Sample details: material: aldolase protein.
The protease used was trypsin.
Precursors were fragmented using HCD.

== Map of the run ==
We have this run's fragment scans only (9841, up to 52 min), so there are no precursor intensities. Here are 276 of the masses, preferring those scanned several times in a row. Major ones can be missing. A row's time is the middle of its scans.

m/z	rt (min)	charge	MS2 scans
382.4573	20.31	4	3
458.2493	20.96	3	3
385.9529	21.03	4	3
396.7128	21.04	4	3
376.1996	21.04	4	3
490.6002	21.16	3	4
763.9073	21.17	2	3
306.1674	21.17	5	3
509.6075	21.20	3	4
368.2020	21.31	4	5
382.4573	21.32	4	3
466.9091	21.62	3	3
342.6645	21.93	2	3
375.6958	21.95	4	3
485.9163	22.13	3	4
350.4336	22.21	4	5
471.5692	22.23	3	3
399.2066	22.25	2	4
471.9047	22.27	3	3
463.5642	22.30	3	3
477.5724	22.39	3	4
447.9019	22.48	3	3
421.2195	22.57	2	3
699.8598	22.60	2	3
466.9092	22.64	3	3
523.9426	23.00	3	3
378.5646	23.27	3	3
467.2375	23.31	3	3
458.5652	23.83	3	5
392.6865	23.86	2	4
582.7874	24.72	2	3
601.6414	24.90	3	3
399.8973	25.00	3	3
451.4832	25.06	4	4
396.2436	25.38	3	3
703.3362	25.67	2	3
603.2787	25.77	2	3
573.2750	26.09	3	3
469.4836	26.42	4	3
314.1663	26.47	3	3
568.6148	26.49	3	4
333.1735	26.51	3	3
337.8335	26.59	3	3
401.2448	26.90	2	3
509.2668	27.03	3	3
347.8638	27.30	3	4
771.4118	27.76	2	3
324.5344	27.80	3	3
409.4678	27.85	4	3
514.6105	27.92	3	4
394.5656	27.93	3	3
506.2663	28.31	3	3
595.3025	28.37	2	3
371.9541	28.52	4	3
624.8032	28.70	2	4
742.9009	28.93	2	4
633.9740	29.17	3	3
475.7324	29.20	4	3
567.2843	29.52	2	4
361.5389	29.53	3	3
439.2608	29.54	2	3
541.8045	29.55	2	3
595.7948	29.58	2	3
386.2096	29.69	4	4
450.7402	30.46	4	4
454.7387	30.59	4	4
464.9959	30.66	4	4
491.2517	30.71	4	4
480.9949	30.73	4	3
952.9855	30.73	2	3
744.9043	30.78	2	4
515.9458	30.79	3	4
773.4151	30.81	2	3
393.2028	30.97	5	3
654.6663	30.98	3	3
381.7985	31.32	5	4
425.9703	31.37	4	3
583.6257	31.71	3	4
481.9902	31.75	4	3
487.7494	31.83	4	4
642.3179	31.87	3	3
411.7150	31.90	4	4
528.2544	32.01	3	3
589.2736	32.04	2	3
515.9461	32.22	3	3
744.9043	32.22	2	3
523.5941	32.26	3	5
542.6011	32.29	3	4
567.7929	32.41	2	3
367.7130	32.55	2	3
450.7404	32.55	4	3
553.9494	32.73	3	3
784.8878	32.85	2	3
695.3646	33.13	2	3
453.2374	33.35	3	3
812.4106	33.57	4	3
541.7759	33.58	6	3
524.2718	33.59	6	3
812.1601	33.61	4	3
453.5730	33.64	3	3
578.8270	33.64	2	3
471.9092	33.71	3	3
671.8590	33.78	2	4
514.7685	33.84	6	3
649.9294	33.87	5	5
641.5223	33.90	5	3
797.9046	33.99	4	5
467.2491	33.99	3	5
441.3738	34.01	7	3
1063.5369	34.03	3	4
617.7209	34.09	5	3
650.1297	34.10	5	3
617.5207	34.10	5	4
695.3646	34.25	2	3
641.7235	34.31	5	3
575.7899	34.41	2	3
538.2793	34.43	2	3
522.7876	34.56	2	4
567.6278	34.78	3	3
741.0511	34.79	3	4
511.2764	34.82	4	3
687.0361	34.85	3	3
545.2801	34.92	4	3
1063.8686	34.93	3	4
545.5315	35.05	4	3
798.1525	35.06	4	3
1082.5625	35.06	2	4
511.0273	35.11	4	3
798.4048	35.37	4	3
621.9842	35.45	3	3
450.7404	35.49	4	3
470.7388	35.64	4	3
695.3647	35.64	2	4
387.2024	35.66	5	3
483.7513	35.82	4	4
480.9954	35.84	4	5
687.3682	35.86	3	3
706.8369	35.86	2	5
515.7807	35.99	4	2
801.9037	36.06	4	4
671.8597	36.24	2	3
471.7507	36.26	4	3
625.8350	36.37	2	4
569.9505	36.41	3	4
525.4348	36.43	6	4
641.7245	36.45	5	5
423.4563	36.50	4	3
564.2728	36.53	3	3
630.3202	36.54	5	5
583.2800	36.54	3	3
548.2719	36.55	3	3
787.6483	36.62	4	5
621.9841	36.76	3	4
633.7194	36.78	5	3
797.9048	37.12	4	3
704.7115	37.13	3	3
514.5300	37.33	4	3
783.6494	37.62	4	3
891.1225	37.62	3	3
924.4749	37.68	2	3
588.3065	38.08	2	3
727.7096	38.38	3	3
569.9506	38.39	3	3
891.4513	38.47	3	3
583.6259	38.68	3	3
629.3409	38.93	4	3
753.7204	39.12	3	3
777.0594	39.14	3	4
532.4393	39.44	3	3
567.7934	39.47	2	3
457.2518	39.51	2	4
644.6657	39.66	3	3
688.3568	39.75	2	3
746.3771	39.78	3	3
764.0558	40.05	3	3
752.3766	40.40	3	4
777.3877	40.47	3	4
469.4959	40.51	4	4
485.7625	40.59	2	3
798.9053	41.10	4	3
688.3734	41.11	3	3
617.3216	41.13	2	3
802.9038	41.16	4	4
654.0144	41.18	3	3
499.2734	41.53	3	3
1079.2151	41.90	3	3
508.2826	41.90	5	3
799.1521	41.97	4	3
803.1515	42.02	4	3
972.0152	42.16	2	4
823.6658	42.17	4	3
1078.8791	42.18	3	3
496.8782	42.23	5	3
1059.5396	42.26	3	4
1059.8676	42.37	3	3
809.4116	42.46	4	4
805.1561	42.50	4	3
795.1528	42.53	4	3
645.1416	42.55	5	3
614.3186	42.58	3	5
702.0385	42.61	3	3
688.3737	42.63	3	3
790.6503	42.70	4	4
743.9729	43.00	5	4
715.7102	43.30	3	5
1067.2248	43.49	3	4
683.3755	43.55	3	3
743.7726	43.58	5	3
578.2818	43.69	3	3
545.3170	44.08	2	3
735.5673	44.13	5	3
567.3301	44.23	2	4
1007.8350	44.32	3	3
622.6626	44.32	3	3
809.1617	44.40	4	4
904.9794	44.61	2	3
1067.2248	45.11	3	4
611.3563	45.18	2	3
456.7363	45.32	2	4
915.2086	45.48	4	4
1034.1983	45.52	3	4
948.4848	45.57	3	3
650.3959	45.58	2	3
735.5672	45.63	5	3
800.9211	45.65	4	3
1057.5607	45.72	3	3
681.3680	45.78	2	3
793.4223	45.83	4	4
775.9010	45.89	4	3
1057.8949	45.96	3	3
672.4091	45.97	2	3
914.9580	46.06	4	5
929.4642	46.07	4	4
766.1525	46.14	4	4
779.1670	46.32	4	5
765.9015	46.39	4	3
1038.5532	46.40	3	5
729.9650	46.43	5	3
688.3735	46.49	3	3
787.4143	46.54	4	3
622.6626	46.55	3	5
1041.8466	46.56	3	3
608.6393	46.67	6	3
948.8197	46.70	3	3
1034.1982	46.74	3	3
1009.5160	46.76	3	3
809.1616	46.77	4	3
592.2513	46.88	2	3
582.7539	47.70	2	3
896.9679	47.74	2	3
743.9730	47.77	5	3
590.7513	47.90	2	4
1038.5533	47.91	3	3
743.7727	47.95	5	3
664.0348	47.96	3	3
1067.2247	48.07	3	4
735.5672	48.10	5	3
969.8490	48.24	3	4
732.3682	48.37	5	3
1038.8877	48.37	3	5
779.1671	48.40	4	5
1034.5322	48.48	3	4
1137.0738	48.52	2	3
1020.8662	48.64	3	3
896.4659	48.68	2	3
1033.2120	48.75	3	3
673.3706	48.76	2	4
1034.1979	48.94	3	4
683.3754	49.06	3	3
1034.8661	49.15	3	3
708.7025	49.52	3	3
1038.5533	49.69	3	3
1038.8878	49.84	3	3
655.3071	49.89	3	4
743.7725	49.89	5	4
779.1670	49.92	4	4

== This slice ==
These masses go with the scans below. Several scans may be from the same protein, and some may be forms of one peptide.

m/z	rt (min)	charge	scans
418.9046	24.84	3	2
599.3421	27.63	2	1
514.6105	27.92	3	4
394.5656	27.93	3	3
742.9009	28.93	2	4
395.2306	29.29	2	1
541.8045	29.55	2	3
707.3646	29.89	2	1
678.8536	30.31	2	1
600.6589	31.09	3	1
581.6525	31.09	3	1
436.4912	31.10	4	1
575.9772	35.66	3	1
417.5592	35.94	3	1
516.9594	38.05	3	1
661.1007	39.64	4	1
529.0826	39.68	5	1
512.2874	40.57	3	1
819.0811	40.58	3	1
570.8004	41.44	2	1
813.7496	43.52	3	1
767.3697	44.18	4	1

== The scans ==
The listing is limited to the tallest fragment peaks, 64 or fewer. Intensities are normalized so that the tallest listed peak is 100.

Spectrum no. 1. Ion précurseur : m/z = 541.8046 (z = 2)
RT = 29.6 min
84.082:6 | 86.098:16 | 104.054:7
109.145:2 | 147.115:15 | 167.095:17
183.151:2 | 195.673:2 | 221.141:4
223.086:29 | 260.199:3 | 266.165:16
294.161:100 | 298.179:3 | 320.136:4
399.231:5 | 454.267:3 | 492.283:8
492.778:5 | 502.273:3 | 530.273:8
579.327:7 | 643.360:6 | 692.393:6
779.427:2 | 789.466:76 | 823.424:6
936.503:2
Leading candidate: [Carbamidomethyl]-VHPISTMIK (25%); else [Carbamidomethyl]-VHPISTMLK (25%); else VH[Carbamidomethyl]PISTMIK (20%)
Source protein: L-lactate dehydrogenase A chain (LDHA, P13491), if the peptide is right
Ions assigned, assuming the first: 294.161 b2 | 789.466 y7 | 266.165 a2 | 86.098 immonium L/I | 147.115 y1 | 492.283 y4 | 530.273 internal PISTM | 579.327 y5 | 104.054 immonium M | 84.082 immonium K-NH3 | 823.424 b7 | 692.393 b6 | 643.360 internal PISTMI | 399.231 internal PIST | 260.199 y2 | 298.179 internal PIS | 936.503 b8

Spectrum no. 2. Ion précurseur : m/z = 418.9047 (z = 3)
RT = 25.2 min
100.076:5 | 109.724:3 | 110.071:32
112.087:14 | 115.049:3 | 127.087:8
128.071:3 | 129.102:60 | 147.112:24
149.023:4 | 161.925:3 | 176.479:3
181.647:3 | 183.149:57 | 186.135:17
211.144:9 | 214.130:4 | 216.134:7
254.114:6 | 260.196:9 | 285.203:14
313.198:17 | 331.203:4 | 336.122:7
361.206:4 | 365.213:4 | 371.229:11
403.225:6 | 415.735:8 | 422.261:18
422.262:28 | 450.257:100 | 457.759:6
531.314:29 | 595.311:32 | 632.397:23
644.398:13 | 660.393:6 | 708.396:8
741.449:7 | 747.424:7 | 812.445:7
Leading candidate: [Carbamidomethyl]-RVHPISTM[Oxidation]IK (45%); else [Carbamidomethyl]-RVHPISTM[Oxidation]LK (45%)
Leucine and isoleucine cannot be told apart here.
Source protein: L-lactate dehydrogenase A chain (LDHA, P13491)
Ions assigned, assuming the first: 450.257 b3 | 129.102 y1-H2O | 183.149 internal PI-CO | 595.311 y5 | 110.071 immonium H | 531.314 y5-CH4SO | 422.262 a3 | 147.112 y1 | 632.397 a5 | 186.135 a1 | 313.198 b2 | 112.087 immonium R-NH3 | 285.203 a2 | 644.398 y6-CH4SO | 371.229 y7-CH4SO++ | 260.196 y2 | 211.144 internal PI | 708.396 y6 | 415.735 b7-H2O++ | 336.122 internal STM[Oxidation] | 747.424 b6 | 741.449 y7-CH4SO | 660.393 b5 | 403.225 y7++ | 365.213 b6-H2O++ | 214.130 b1

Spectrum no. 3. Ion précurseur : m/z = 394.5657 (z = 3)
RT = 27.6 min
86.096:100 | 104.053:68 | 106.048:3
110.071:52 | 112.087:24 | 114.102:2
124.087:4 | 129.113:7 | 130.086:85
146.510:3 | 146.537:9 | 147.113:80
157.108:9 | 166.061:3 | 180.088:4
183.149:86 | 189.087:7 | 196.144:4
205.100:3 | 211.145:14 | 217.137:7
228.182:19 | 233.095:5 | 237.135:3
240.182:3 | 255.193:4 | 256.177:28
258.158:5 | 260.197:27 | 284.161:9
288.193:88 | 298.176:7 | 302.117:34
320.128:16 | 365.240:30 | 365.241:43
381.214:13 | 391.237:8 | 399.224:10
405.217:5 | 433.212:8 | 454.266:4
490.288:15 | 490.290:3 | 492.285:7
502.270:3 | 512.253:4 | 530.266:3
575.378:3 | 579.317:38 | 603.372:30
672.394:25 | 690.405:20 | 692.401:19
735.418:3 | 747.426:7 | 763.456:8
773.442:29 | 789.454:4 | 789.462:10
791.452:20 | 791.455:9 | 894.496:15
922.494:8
Leading candidate: RVHPISTMIK (50%); else RVHPISTMLK (50%)
Leucine and isoleucine cannot be told apart here.
Source protein: L-lactate dehydrogenase A chain (LDHA, P13491)
Ions assigned, assuming the first: 86.096 immonium L/I | 183.149 internal PI-CO | 130.086 y1-NH3 | 147.113 y1 | 104.053 immonium M | 110.071 immonium H | 365.241 a3 | 579.317 y5 | 302.117 internal STM-H2O | 603.372 b5 | 773.442 b7-H2O | 256.177 b2 | 260.197 y2 | 672.394 b6-H2O | 112.087 immonium R-NH3 | 791.452 b7 | 690.405 b6 | 692.401 y6 | 228.182 a2 | 320.128 internal STM | 490.288 b4 | 894.496 a8 | 211.145 internal PI | 399.224 internal PIST | 922.494 b8 | 391.237 y3 | 433.212 internal ISTM | 763.456 a7 | 189.087 internal ST | 298.176 internal PIS | 492.285 y4 | 129.113 a1 | 233.095 internal TM | 789.454 y7 | 530.266 internal PISTM | 575.378 a5 | 237.135 b4-NH3++ | 205.100 internal TM-CO

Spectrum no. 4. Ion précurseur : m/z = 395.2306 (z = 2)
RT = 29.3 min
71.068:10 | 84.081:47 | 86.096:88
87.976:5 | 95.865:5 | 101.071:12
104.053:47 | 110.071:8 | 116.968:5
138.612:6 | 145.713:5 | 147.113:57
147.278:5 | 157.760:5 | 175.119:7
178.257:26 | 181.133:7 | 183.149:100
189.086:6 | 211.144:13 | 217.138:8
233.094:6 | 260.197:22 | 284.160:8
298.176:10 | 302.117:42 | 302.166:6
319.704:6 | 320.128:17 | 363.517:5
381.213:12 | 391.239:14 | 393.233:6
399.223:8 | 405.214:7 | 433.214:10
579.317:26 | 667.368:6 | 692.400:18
Leading candidate: PISTMIK (50%); else PISTMLK (50%)
Leucine and isoleucine cannot be told apart here.
Source protein: L-lactate dehydrogenase A chain (LDHA, P13491)
Ions assigned, assuming the first: 183.149 a2 | 86.096 immonium L/I | 147.113 y1 | 104.053 immonium M | 84.081 immonium K-NH3 | 302.117 internal STM-H2O | 579.317 y5 | 260.197 y2 | 692.400 y6 | 320.128 internal STM | 391.239 y3 | 211.144 b2 | 381.213 b4-H2O | 433.214 internal ISTM | 298.176 b3 | 399.223 b4 | 233.094 internal TM | 189.086 internal ST

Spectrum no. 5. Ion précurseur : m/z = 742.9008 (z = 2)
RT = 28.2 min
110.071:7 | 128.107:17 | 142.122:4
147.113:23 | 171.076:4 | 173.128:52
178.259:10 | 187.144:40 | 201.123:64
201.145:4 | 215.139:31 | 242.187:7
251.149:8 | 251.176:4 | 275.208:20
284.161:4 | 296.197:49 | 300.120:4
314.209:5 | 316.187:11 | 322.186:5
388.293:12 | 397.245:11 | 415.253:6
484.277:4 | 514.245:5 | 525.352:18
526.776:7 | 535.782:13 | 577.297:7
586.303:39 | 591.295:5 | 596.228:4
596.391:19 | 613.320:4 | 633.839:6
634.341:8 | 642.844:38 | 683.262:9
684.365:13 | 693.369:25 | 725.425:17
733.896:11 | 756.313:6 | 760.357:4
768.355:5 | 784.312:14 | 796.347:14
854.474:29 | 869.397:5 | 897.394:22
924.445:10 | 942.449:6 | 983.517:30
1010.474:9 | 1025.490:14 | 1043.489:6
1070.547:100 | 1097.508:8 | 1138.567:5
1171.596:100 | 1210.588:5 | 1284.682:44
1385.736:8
Leading candidate: VTLTSEEEAHLKK (99%)
Source protein: L-lactate dehydrogenase A chain (LDHA, P13491)
Ions assigned: 1070.547 y9 | 1171.596 y10 | 201.123 b2 | 173.128 a2 | 296.197 b3-H2O | 1284.682 y11 | 187.144 internal TL-CO | 586.303 y10++ | 642.844 y11++ | 215.139 internal TL | 983.517 y8 | 854.474 y7 | 693.369 y12++ | 147.113 y1 | 275.208 y2 | 596.391 y5 | 525.352 y4 | 725.425 y6 | 684.365 y12-H2O++ | 535.782 y9++ | 388.293 y3 | 733.896 prec-H2O++ | 397.245 b4-H2O | 316.187 internal TLT | 1097.508 b10 | 251.149 internal HL | 634.341 y11-H2O++ isotope | 1385.736 y12 | 242.187 internal LK | 110.071 immonium H | 526.776 y9-H2O++ | 577.297 y10-H2O++ | 415.253 b4 | 633.839 y11-H2O++ | 942.449 b9-H2O | 322.186 internal AHL | 1210.588 b11 | 314.209 b3 | 484.277 b5-H2O | 613.320 b6-H2O

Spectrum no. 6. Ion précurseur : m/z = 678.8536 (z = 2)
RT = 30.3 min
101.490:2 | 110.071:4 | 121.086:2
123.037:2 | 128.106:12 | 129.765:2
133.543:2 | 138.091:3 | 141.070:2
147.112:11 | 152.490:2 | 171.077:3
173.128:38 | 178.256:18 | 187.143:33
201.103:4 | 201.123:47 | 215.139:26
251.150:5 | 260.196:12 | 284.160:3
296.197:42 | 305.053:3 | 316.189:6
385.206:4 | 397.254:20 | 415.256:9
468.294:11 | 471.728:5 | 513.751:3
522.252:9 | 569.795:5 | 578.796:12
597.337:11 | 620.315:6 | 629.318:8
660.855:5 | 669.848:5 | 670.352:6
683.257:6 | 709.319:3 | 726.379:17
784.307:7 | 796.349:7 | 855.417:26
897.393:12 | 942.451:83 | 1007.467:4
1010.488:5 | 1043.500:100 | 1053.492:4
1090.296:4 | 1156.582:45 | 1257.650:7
Against scan 5, the neutral mass is about 128.09 Da lighter. The peaks in common include scan 5's b2, b4 and y1. Moved by the same mass: scan 5's y3 to 260.196 (y2 here), y4 to 397.254 (y3 here), y5 to 468.294 (y4 here), y6 to 597.337 (y5 here), y7 to 726.379 (y6 here).
Leading candidate: VTLTSEEEAHLK (99%)
Source protein: L-lactate dehydrogenase A chain (LDHA, P13491)
Ions assigned: 1043.500 y9 | 942.451 y8 | 201.123 b2 | 1156.582 y10 | 296.197 b3-H2O | 173.128 a2 | 187.143 internal TL-CO | 855.417 y7 | 215.139 internal TL | 397.254 y3 | 726.379 y6 | 578.796 y10++ | 260.196 y2 | 468.294 y4 | 147.112 y1 | 597.337 y5 | 522.252 y9++ | 415.256 b4 | 629.318 y11++ | 670.352 prec-H2O++ isotope | 316.189 internal TLT | 620.315 y11-H2O++ | 669.848 prec-H2O++ | 569.795 y10-H2O++ | 471.728 y8++ | 251.150 internal HL | 110.071 immonium H

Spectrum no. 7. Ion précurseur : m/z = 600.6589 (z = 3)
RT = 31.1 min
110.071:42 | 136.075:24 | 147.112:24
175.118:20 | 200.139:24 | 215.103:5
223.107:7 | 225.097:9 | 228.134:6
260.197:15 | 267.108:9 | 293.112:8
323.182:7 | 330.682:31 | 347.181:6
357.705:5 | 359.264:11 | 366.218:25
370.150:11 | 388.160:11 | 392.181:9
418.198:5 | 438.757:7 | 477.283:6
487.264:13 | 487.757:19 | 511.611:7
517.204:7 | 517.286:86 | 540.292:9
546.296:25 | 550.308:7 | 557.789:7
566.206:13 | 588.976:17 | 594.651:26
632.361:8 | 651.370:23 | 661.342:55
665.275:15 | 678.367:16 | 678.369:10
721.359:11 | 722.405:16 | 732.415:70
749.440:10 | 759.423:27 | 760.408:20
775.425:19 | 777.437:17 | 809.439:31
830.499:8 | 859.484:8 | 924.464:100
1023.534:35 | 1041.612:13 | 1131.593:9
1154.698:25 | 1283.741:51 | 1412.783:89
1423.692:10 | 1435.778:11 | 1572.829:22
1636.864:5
Leading candidate: QVHK[Carbamidomethyl]QVVDSAYEVIK (80%); else QVH[Carbamidomethyl]KQVVDSAYEVIK (5%)
The peaks do not settle the modification site.
Source protein: L-lactate dehydrogenase A chain (LDHA, P13491)
Ions assigned, assuming the first: 924.464 y8 | 661.342 b5-NH3 | 110.071 immonium H | 1023.534 y9 | 809.439 y7 | 330.682 b5-H2O++ | 759.423 b6-H2O | 594.651 prec-H2O+++ | 147.112 y1 | 200.139 a2 | 136.075 immonium Y | 651.370 y5 | 1572.829 y13 | 760.408 b6-NH3 | 487.757 b8-NH3++ | 777.437 b6 | 722.405 y6 | 260.197 y2 | 487.264 b8-H2O++ | 721.359 b12++ | 359.264 y3 | 1435.778 y12 | 749.440 a6 | 678.369 b5 | 1423.692 b12-H2O | 1131.593 b10-H2O | 392.181 internal YEV | 293.112 internal YE | 859.484 b7-NH3 | 323.182 internal HK[Carbamidomethyl] | 438.757 b7++ | 550.308 b4 | 228.134 b2 | 347.181 b3-H2O | 215.103 internal VD

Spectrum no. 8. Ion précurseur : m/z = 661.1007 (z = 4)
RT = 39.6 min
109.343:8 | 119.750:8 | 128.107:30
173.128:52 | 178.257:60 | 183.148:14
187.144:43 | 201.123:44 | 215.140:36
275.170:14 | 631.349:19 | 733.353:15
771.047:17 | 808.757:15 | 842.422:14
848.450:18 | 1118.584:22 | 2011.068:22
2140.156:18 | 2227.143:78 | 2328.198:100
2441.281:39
Leading candidate: unknown

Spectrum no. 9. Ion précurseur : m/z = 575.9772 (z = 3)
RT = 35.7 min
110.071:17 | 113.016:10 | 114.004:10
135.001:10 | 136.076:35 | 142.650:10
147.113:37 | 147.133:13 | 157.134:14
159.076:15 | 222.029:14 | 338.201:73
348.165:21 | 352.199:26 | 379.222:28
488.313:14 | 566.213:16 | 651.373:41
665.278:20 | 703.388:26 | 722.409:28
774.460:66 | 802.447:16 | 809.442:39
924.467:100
Leading candidate: [Gln->pyro-Glu]-QVHKQVVDSAYEVIK (99%)
Source protein: L-lactate dehydrogenase A chain (LDHA, P13491)
Ions assigned: 924.467 y8 | 651.373 y5 | 809.442 y7 | 147.113 y1 | 136.076 immonium Y | 722.409 y6 | 703.388 b6 | 352.199 b6++ | 348.165 b3 | 110.071 immonium H | 159.076 internal SA | 488.313 y4

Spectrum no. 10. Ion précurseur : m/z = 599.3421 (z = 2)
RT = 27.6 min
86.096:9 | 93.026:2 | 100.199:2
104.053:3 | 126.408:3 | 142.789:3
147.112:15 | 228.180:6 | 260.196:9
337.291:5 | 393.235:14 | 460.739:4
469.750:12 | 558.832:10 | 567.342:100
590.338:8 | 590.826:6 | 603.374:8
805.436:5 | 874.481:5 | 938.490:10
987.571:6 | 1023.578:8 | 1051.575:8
Leading candidate: RVHPISTM[Oxidation]IK (40%)
Source protein: L-lactate dehydrogenase A chain (LDHA, P13491), if the peptide is right
Ions assigned: 567.342 prec-CH4SO++ | 147.112 y1 | 393.235 b3 | 469.750 b8++ | 938.490 b8 | 260.196 y2 | 86.096 immonium L/I | 1051.575 b9 | 603.374 b5 | 1023.578 y9-H2O | 590.338 prec-H2O++ | 228.180 a2 | 987.571 b9-CH4SO | 590.826 prec-NH3++ | 805.436 y7 | 460.739 b8-H2O++ | 104.053 immonium M

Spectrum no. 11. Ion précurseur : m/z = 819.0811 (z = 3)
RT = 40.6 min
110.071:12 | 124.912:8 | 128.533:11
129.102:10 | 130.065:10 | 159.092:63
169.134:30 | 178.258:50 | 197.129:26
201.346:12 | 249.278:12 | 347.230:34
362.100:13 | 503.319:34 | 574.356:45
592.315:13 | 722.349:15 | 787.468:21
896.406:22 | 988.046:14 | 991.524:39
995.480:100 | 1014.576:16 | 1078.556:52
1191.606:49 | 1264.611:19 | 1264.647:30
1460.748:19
Leading candidate: ILGEHGDSSVPVWSGM[Oxidation]NVAGVSLK (90%)
Source protein: L-lactate dehydrogenase A chain (LDHA, P13491)
Ions assigned: 995.480 b10 | 159.092 immonium W | 1078.556 y11 | 1191.606 b12 | 574.356 y6 | 991.524 y10 | 347.230 y3 | 503.319 y5 | 169.134 internal VP-CO | 1264.647 y12 | 197.129 internal VP | 896.406 b9 | 787.468 y8 | 1460.748 y14 | 722.349 b7 | 110.071 immonium H | 129.102 y1-H2O

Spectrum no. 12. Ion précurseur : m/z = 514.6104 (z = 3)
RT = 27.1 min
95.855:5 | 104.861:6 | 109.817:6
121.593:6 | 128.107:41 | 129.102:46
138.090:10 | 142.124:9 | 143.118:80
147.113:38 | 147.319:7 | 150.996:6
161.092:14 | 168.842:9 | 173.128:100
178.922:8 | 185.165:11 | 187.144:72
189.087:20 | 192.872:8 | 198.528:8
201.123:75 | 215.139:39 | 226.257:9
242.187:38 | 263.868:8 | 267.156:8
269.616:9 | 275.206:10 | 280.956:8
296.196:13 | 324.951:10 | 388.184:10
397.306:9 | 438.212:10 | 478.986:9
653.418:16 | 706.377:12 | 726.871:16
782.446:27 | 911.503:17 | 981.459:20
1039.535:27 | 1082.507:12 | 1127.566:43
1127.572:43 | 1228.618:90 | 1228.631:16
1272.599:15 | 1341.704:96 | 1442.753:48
Relative to scan 5, the neutral mass is about 57.02 Da heavier. The peaks in common include scan 5's b2, y1 and y2. Moved by the same mass: that scan's y5 to 653.418, y6 to 782.446, y7 to 911.503, y9 to 1127.566, y10 to 1228.618.
Leading candidate: VTLTSEEEAH[Carbamidomethyl]LKK (60%); else VTLTSEEEAHLK[Carbamidomethyl]K (10%)
The peaks do not settle the modification site.
Source protein: L-lactate dehydrogenase A chain (LDHA, P13491), if the peptide is right
Ions assigned, assuming the first: 173.128 a2 | 1341.704 y11 | 1228.618 y10 | 201.123 b2 | 187.144 internal TL-CO | 1442.753 y12 | 129.102 y1-H2O | 1127.566 y9 | 215.139 internal TL | 147.113 y1 | 242.187 internal LK | 782.446 y6 | 189.087 internal TS | 911.503 y7 | 653.418 y5 | 161.092 internal TS-CO | 296.196 b3-H2O | 275.206 y2

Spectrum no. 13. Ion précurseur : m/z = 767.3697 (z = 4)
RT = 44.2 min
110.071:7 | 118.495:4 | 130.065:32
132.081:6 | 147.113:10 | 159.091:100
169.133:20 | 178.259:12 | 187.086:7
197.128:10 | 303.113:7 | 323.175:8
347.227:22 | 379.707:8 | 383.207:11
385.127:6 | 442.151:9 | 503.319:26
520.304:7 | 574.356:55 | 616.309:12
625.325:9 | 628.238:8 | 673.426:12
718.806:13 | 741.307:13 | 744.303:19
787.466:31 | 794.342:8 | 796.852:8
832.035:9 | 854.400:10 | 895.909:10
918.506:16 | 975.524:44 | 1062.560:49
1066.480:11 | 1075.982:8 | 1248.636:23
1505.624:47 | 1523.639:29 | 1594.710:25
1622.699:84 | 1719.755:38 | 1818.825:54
Against scan 11, the neutral mass is about 611.23 Da heavier. The peaks in common include that scan's y3, y5, y6 and y8.
Leading candidate: SC[Carbamidomethyl]HGWILGEHGDSSVPVWSGMNVAGVSLK (99%)
Source protein: L-lactate dehydrogenase A chain (LDHA, P13491)
Ions assigned: 159.091 immonium W | 1622.699 b15 | 574.356 y6 | 1818.825 b17 | 1062.560 y11 | 1505.624 b14-H2O | 975.524 y10 | 1719.755 b16 | 787.466 y8 | 1523.639 b14 | 503.319 y5 | 1594.710 a15 | 1248.636 y12 | 347.227 y3 | 169.133 internal VP-CO | 918.506 y9 | 741.307 b6 | 718.806 b13++ | 673.426 y7 | 616.309 y12-NH3++ | 383.207 internal PVW | 147.113 y1 | 854.400 b7 | 197.128 internal VP | 442.151 b4 | 303.113 internal GMN | 110.071 immonium H | 385.127 b3

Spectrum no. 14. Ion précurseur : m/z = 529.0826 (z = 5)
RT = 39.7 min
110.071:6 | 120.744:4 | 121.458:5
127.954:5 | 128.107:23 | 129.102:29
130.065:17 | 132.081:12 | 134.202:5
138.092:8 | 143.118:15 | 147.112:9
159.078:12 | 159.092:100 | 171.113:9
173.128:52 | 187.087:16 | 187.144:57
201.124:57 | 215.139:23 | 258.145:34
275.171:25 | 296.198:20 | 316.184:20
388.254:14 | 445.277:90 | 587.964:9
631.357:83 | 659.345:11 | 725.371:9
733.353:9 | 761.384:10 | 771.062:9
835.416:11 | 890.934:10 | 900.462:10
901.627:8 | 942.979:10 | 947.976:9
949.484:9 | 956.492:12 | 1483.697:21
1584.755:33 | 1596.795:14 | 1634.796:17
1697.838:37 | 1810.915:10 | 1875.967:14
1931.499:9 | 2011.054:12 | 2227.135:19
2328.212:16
Leading candidate: unknown

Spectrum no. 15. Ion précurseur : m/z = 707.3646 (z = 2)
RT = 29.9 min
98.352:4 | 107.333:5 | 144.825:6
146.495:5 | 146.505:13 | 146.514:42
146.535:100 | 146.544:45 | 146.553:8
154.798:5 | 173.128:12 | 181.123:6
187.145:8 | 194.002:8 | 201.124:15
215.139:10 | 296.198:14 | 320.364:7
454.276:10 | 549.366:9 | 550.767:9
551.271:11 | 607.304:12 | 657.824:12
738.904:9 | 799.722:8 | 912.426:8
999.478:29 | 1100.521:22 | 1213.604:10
Relative to scan 6, the neutral mass is about 57.02 Da heavier. Recurring here: scan 6's b2. Shifted by that mass, divided by the ion's charge: that scan's y3 to 454.276, y7 to 912.426, y8 to 999.478, y9 to 1100.521, y9++ to 550.767.
Leading candidate: VTLTSEEEAH[Carbamidomethyl]LK (65%)
Source protein: L-lactate dehydrogenase A chain (LDHA, P13491), if the peptide is right
Ions assigned: 999.478 y8 | 1100.521 y9 | 201.124 b2 | 296.198 b3-H2O | 607.304 y10++ | 657.824 y11++ | 173.128 a2 | 551.271 y9++ isotope | 454.276 y3 | 1213.604 y10 | 550.767 y9++ | 912.426 y7

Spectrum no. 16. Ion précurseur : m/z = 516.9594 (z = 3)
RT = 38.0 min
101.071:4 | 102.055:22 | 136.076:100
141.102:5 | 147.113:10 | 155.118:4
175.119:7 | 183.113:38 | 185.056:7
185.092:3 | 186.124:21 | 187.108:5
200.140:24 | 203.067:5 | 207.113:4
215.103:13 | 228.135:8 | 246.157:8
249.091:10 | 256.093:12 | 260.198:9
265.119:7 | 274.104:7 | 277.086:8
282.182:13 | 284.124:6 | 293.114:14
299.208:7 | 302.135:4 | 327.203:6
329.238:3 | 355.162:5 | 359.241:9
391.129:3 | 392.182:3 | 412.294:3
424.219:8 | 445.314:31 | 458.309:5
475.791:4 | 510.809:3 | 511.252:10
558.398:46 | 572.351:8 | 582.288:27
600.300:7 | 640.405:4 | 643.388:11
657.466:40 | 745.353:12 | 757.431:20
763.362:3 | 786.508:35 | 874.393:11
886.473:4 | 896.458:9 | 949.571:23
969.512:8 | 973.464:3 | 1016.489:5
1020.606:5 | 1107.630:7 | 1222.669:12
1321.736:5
Leading candidate: QVVDSAYEVIK[Carbamidomethyl]LK (55%); else QVVDSAYEVIKLK[Carbamidomethyl] (35%)
The peaks do not settle the modification site.
Source protein: L-lactate dehydrogenase A chain (LDHA, P13491)
Ions assigned, assuming the first: 136.076 immonium Y | 558.398 y4 | 657.466 y5 | 786.508 y6 | 445.314 y3 | 582.288 b6-H2O | 200.140 a2 | 949.571 y7 | 102.055 immonium E | 293.114 internal YE | 215.103 internal VD | 1222.669 y10 | 745.353 b7-H2O | 256.093 internal DSA-H2O | 874.393 b8-H2O | 511.252 b5-H2O | 147.113 y1 | 260.198 y2 | 424.219 b4-H2O | 228.135 b2 | 600.300 b6 | 185.056 internal DS-H2O | 299.208 a3 | 274.104 internal DSA | 265.119 internal YE-CO | 327.203 b3 | 284.124 internal VDS-H2O | 187.108 internal VD-CO | 1321.736 y11 | 1020.606 y8 | 203.067 internal DS | 101.071 a1 | 302.135 internal VDS | 329.238 y5++ | 510.809 y8++ | 973.464 b9-H2O | 392.182 internal YEV | 763.362 b7 | 412.294 internal IK[Carbamidomethyl]L

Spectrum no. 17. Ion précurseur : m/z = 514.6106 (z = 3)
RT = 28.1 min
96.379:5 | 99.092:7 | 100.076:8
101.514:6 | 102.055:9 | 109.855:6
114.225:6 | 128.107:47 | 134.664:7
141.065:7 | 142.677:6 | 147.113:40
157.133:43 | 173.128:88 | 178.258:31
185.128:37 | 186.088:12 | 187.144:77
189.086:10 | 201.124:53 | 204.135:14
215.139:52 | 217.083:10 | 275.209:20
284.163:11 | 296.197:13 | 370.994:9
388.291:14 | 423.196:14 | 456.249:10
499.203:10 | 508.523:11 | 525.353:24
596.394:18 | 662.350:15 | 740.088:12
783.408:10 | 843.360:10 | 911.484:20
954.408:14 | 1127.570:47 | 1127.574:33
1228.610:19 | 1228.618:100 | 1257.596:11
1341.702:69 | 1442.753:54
Leading candidate: VTLTSEEE[Carbamidomethyl]AHLKK (35%); else VTLTSEE[Carbamidomethyl]EAHLKK (35%)
The peaks do not settle the modification site.
Source protein: L-lactate dehydrogenase A chain (LDHA, P13491), if the peptide is right
Ions assigned, assuming the first: 1228.618 y10 | 173.128 a2 | 187.144 internal TL-CO | 1341.702 y11 | 1442.753 y12 | 201.124 b2 | 215.139 internal TL | 1127.570 y9 | 147.113 y1 | 525.353 y4 | 275.209 y2 | 911.484 y7 | 596.394 y5 | 662.350 y11-H2O++ | 388.291 y3 | 296.197 b3-H2O | 189.086 internal TS | 456.249 y7++ | 217.083 internal SE | 102.055 immonium E

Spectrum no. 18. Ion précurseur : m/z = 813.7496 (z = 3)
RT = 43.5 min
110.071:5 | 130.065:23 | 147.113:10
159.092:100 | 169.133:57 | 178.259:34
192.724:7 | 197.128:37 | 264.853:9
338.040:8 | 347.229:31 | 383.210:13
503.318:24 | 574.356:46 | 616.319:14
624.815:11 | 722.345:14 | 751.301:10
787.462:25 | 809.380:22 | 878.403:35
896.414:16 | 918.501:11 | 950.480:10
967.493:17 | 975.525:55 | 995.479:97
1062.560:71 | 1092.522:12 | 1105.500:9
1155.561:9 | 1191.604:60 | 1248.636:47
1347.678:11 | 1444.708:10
Against scan 11, the neutral mass is about 15.99 Da lighter. Recurring here: scan 11's b7, b9, b10, b12, y3, y5, y6 and y8. Moved by the same mass: scan 11's y10 to 975.525, y11 to 1062.560, y12 to 1248.636.
Leading candidate: ILGEHGDSSVPVWSGMNVAGVSLK (99%)
Source protein: L-lactate dehydrogenase A chain (LDHA, P13491)
Ions assigned: 159.092 immonium W | 995.479 b10 | 1062.560 y11 | 1191.604 b12 | 169.133 internal VP-CO | 975.525 y10 | 1248.636 y12 | 574.356 y6 | 197.128 internal VP | 878.403 b9-H2O | 347.229 y3 | 787.462 y8 | 503.318 y5 | 809.380 b8 | 896.414 b9 | 616.319 y12-NH3++ | 722.345 b7 | 383.210 internal PVW | 1092.522 b11 | 918.501 y9 | 624.815 y12++ | 147.113 y1 | 110.071 immonium H

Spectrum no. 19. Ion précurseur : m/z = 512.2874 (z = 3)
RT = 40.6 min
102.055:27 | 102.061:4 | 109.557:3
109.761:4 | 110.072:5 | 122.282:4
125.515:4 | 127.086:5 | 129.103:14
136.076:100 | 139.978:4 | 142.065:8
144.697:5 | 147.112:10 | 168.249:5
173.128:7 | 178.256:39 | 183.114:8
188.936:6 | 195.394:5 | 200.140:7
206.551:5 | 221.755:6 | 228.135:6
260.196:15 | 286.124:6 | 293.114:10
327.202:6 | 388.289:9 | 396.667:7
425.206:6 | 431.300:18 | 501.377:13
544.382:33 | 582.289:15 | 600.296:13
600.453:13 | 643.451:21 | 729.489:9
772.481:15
Leading candidate: QVVDSAYEVIK[Carbamyl]LK (90%)
Source protein: L-lactate dehydrogenase A chain (LDHA, P13491)
Ions assigned: 136.076 immonium Y | 544.382 y4 | 102.055 immonium E | 643.451 y5 | 431.300 y3 | 260.196 y2 | 772.481 y6 | 582.289 b6-H2O | 129.103 y1-H2O | 600.296 b6 | 147.112 y1 | 293.114 internal YE | 200.140 a2 | 425.206 b4-NH3 | 327.202 b3 | 228.135 b2

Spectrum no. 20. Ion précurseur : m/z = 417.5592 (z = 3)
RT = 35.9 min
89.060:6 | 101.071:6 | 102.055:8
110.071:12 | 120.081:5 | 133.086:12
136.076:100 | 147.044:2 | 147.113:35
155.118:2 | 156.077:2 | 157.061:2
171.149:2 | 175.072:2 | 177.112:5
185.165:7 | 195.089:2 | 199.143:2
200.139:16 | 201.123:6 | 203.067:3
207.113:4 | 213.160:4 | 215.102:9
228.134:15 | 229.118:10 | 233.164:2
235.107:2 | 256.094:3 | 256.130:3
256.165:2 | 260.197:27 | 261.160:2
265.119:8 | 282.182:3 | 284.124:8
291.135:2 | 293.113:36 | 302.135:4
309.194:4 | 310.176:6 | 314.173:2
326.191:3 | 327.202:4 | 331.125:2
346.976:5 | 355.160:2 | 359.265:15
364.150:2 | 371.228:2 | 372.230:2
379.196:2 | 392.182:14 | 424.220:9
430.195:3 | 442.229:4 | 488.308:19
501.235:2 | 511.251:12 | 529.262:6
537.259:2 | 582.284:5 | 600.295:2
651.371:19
Against scan 19, the neutral mass is about 284.18 Da lighter. The peaks in common include that scan's b2, b3, b6, y1 and y2. Moved by the same mass: that scan's y5 to 359.265 (y3 here), y6 to 488.308 (y4 here).
Leading candidate: QVVDSAYEVIK (99%)
Source protein: L-lactate dehydrogenase A chain (LDHA, P13491)
Ions assigned: 136.076 immonium Y | 293.113 internal YE | 147.113 y1 | 260.197 y2 | 488.308 y4 | 651.371 y5 | 200.139 a2 | 359.265 y3 | 228.134 b2 | 392.182 internal YEV | 511.251 b5-H2O | 229.118 internal EV | 215.102 internal VD | 424.220 b4-H2O | 265.119 internal YE-CO | 284.124 internal VDS-H2O | 102.055 immonium E | 185.165 internal VI-CO | 101.071 a1 | 201.123 internal EV-CO | 310.176 b3-NH3 | 529.262 b5 | 582.284 b6-H2O | 442.229 b4 | 309.194 b3-H2O | 302.135 internal VDS | 327.202 b3 | 207.113 internal AY-CO | 213.160 internal VI | 326.191 y5++ | 203.067 internal DS | 235.107 internal AY | 171.149 internal VV-CO | 199.143 internal VV | 364.150 internal AYE | 600.295 b6 | 314.173 internal VVD | 175.072 internal DS-CO

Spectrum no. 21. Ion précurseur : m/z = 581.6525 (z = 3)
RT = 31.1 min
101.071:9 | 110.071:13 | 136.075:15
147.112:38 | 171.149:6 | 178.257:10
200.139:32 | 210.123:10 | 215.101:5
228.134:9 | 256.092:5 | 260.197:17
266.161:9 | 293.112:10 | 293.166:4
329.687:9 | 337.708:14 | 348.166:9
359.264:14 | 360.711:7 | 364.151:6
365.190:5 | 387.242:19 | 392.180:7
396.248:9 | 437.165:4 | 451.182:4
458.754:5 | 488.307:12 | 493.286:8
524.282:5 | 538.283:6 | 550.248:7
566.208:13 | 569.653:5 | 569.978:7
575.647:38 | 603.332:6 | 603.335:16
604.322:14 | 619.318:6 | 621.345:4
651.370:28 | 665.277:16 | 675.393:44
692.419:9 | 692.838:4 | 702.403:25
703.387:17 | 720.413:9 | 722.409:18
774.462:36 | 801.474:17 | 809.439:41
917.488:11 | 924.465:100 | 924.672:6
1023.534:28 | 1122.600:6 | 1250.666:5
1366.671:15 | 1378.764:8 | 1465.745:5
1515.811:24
Against scan 9, the neutral mass is about 17.03 Da heavier. Shared peaks include scan 9's y1, y4, y5, y6, y7 and y8. Moved by the same mass, divided by the ion's charge: scan 9's b3 to 365.190, b6 to 720.413, b6++ to 360.711.
Leading candidate: QVHKQVVDSAYEVIK (99%)
Source protein: L-lactate dehydrogenase A chain (LDHA, P13491)
Ions assigned: 924.465 y8 | 809.439 y7 | 575.647 prec-H2O+++ | 147.112 y1 | 200.139 a2 | 1023.534 y9 | 651.370 y5 | 702.403 b6-H2O | 1515.811 y13 | 722.409 y6 | 801.474 b7-H2O | 260.197 y2 | 703.387 b6-NH3 | 603.335 b5-H2O | 136.075 immonium Y | 1366.671 b12-H2O | 604.322 b5-NH3 | 359.264 y3 | 110.071 immonium H | 488.307 y4 | 917.488 b8-NH3 | 293.112 internal YE | 210.123 b2-H2O | 348.166 b3-NH3 | 692.419 a6 | 266.161 internal HK | 720.413 b6 | 101.071 a1 | 228.134 b2 | 1378.764 y12 | 493.286 b4 | 360.711 b6++ | 392.180 internal YEV | 364.151 internal AYE | 538.283 b10-NH3++ | 619.318 b11-H2O++ | 1122.600 y10 | 458.754 b8-H2O++ | 215.101 internal VD | 1465.745 b13-H2O | 1250.666 y11 | 365.190 b3 | 692.838 b12++ | 451.182 internal SAYE | 621.345 b5 | 437.165 internal DSAY

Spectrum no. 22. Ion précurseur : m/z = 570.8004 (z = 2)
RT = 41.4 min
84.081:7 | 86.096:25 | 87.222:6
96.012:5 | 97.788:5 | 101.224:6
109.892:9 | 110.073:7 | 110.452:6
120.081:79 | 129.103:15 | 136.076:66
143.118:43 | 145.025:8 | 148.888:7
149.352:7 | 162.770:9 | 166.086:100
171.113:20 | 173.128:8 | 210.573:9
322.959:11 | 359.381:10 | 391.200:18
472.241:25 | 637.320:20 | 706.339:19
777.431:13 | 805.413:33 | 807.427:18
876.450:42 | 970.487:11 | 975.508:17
Leading candidate: GLYGIKEDVF (99%)
Source protein: L-lactate dehydrogenase A chain (LDHA, P13491)
Ions assigned: 166.086 y1 | 120.081 immonium F | 136.076 immonium Y | 143.118 a2 | 876.450 b8 | 86.096 immonium L/I | 472.241 internal KEDV | 171.113 b2 | 637.320 y5 | 391.200 b4 | 807.427 y7 | 975.508 b9 | 970.487 y8 | 84.081 immonium K-NH3

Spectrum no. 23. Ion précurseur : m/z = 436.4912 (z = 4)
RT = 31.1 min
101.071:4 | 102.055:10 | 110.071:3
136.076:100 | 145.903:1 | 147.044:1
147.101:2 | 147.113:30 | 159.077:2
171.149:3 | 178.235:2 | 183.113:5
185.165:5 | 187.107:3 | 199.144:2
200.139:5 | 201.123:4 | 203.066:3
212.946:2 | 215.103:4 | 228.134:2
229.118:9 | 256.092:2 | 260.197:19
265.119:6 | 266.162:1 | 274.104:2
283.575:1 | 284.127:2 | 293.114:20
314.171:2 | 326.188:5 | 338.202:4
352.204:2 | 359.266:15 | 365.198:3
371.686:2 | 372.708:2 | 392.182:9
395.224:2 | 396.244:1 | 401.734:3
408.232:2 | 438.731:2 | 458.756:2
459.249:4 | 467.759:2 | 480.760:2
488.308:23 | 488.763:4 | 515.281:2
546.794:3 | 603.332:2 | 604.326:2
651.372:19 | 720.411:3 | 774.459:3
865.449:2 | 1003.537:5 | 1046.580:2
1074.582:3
Same neutral mass as scan 21, in a different charge state and at about the same time. The peaks in common include that scan's b2, b3, b6, y1, y2, y3, y4 and y5.
Leading candidate: QVHKQVVDSAYEVIK (99%)
Source protein: L-lactate dehydrogenase A chain (LDHA, P13491)
Ions assigned: 136.076 immonium Y | 147.113 y1 | 488.308 y4 | 293.114 internal YE | 260.197 y2 | 651.372 y5 | 359.266 y3 | 102.055 immonium E | 229.118 internal EV | 392.182 internal YEV | 265.119 internal YE-CO | 1003.537 b9-H2O | 326.188 y5++ | 200.139 a2 | 459.249 b8-NH3++ | 201.123 internal EV-CO | 101.071 a1 | 215.103 internal VD | 1074.582 b10-H2O | 365.198 b3 | 203.066 internal DS | 720.411 b6 | 546.794 b10++ | 187.107 internal VD-CO | 171.149 internal VV-CO | 401.734 b7-NH3++ | 110.071 immonium H | 228.134 b2 | 604.326 b5-NH3 | 256.092 internal DSA-H2O | 159.077 internal SA | 603.332 b5-H2O | 458.756 b8-H2O++ | 274.104 internal DSA | 199.144 internal VV | 467.759 b8++ | 314.171 internal VVD | 266.162 internal HK

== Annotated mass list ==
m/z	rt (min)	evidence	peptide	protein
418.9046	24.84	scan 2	[Carbamidomethyl]-RVHPISTM[Oxidation]IK (I or L uncertain)	LDHA
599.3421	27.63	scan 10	RVHPISTM[Oxidation]IK (only a guess)	LDHA, if the peptide is right
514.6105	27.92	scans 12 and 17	VTLTSEEEAH[Carbamidomethyl]LKK (uncertain)	LDHA, if the peptide is right
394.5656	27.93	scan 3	RVHPISTMIK (I or L uncertain)	LDHA
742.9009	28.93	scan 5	VTLTSEEEAHLKK	LDHA
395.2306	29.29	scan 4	PISTMIK (I or L uncertain)	LDHA
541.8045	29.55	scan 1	[Carbamidomethyl]-VHPISTMIK (only a guess)	LDHA, if the peptide is right
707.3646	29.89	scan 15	VTLTSEEEAH[Carbamidomethyl]LK (uncertain)	LDHA, if the peptide is right
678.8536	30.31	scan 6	VTLTSEEEAHLK	LDHA
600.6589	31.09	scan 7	QVHK[Carbamidomethyl]QVVDSAYEVIK (site uncertain)	LDHA
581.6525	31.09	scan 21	QVHKQVVDSAYEVIK	LDHA
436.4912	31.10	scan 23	QVHKQVVDSAYEVIK	LDHA
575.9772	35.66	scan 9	[Gln->pyro-Glu]-QVHKQVVDSAYEVIK	LDHA
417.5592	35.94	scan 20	QVVDSAYEVIK	LDHA
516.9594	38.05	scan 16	QVVDSAYEVIK[Carbamidomethyl]LK (site uncertain)	LDHA
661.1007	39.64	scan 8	not assigned	-
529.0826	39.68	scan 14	not assigned	-
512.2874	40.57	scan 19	QVVDSAYEVIK[Carbamyl]LK	LDHA
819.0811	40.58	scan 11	ILGEHGDSSVPVWSGM[Oxidation]NVAGVSLK	LDHA
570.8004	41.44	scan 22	GLYGIKEDVF	LDHA
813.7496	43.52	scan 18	ILGEHGDSSVPVWSGMNVAGVSLK	LDHA
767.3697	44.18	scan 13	SC[Carbamidomethyl]HGWILGEHGDSSVPVWSGMNVAGVSLK	LDHA

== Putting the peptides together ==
- Scans 2, 3, 4, 5, 6, 7, 9, 11, 13, 16, 18, 19, 20, 21, 22 and 23: 10 peptides of L-lactate dehydrogenase A chain (LDHA, P13491). These scans cover residues 184-212, 229-245, 269-288 and 306-318 of its 332 residues. Scans 1, 10, 12, 15 and 17 may belong here too.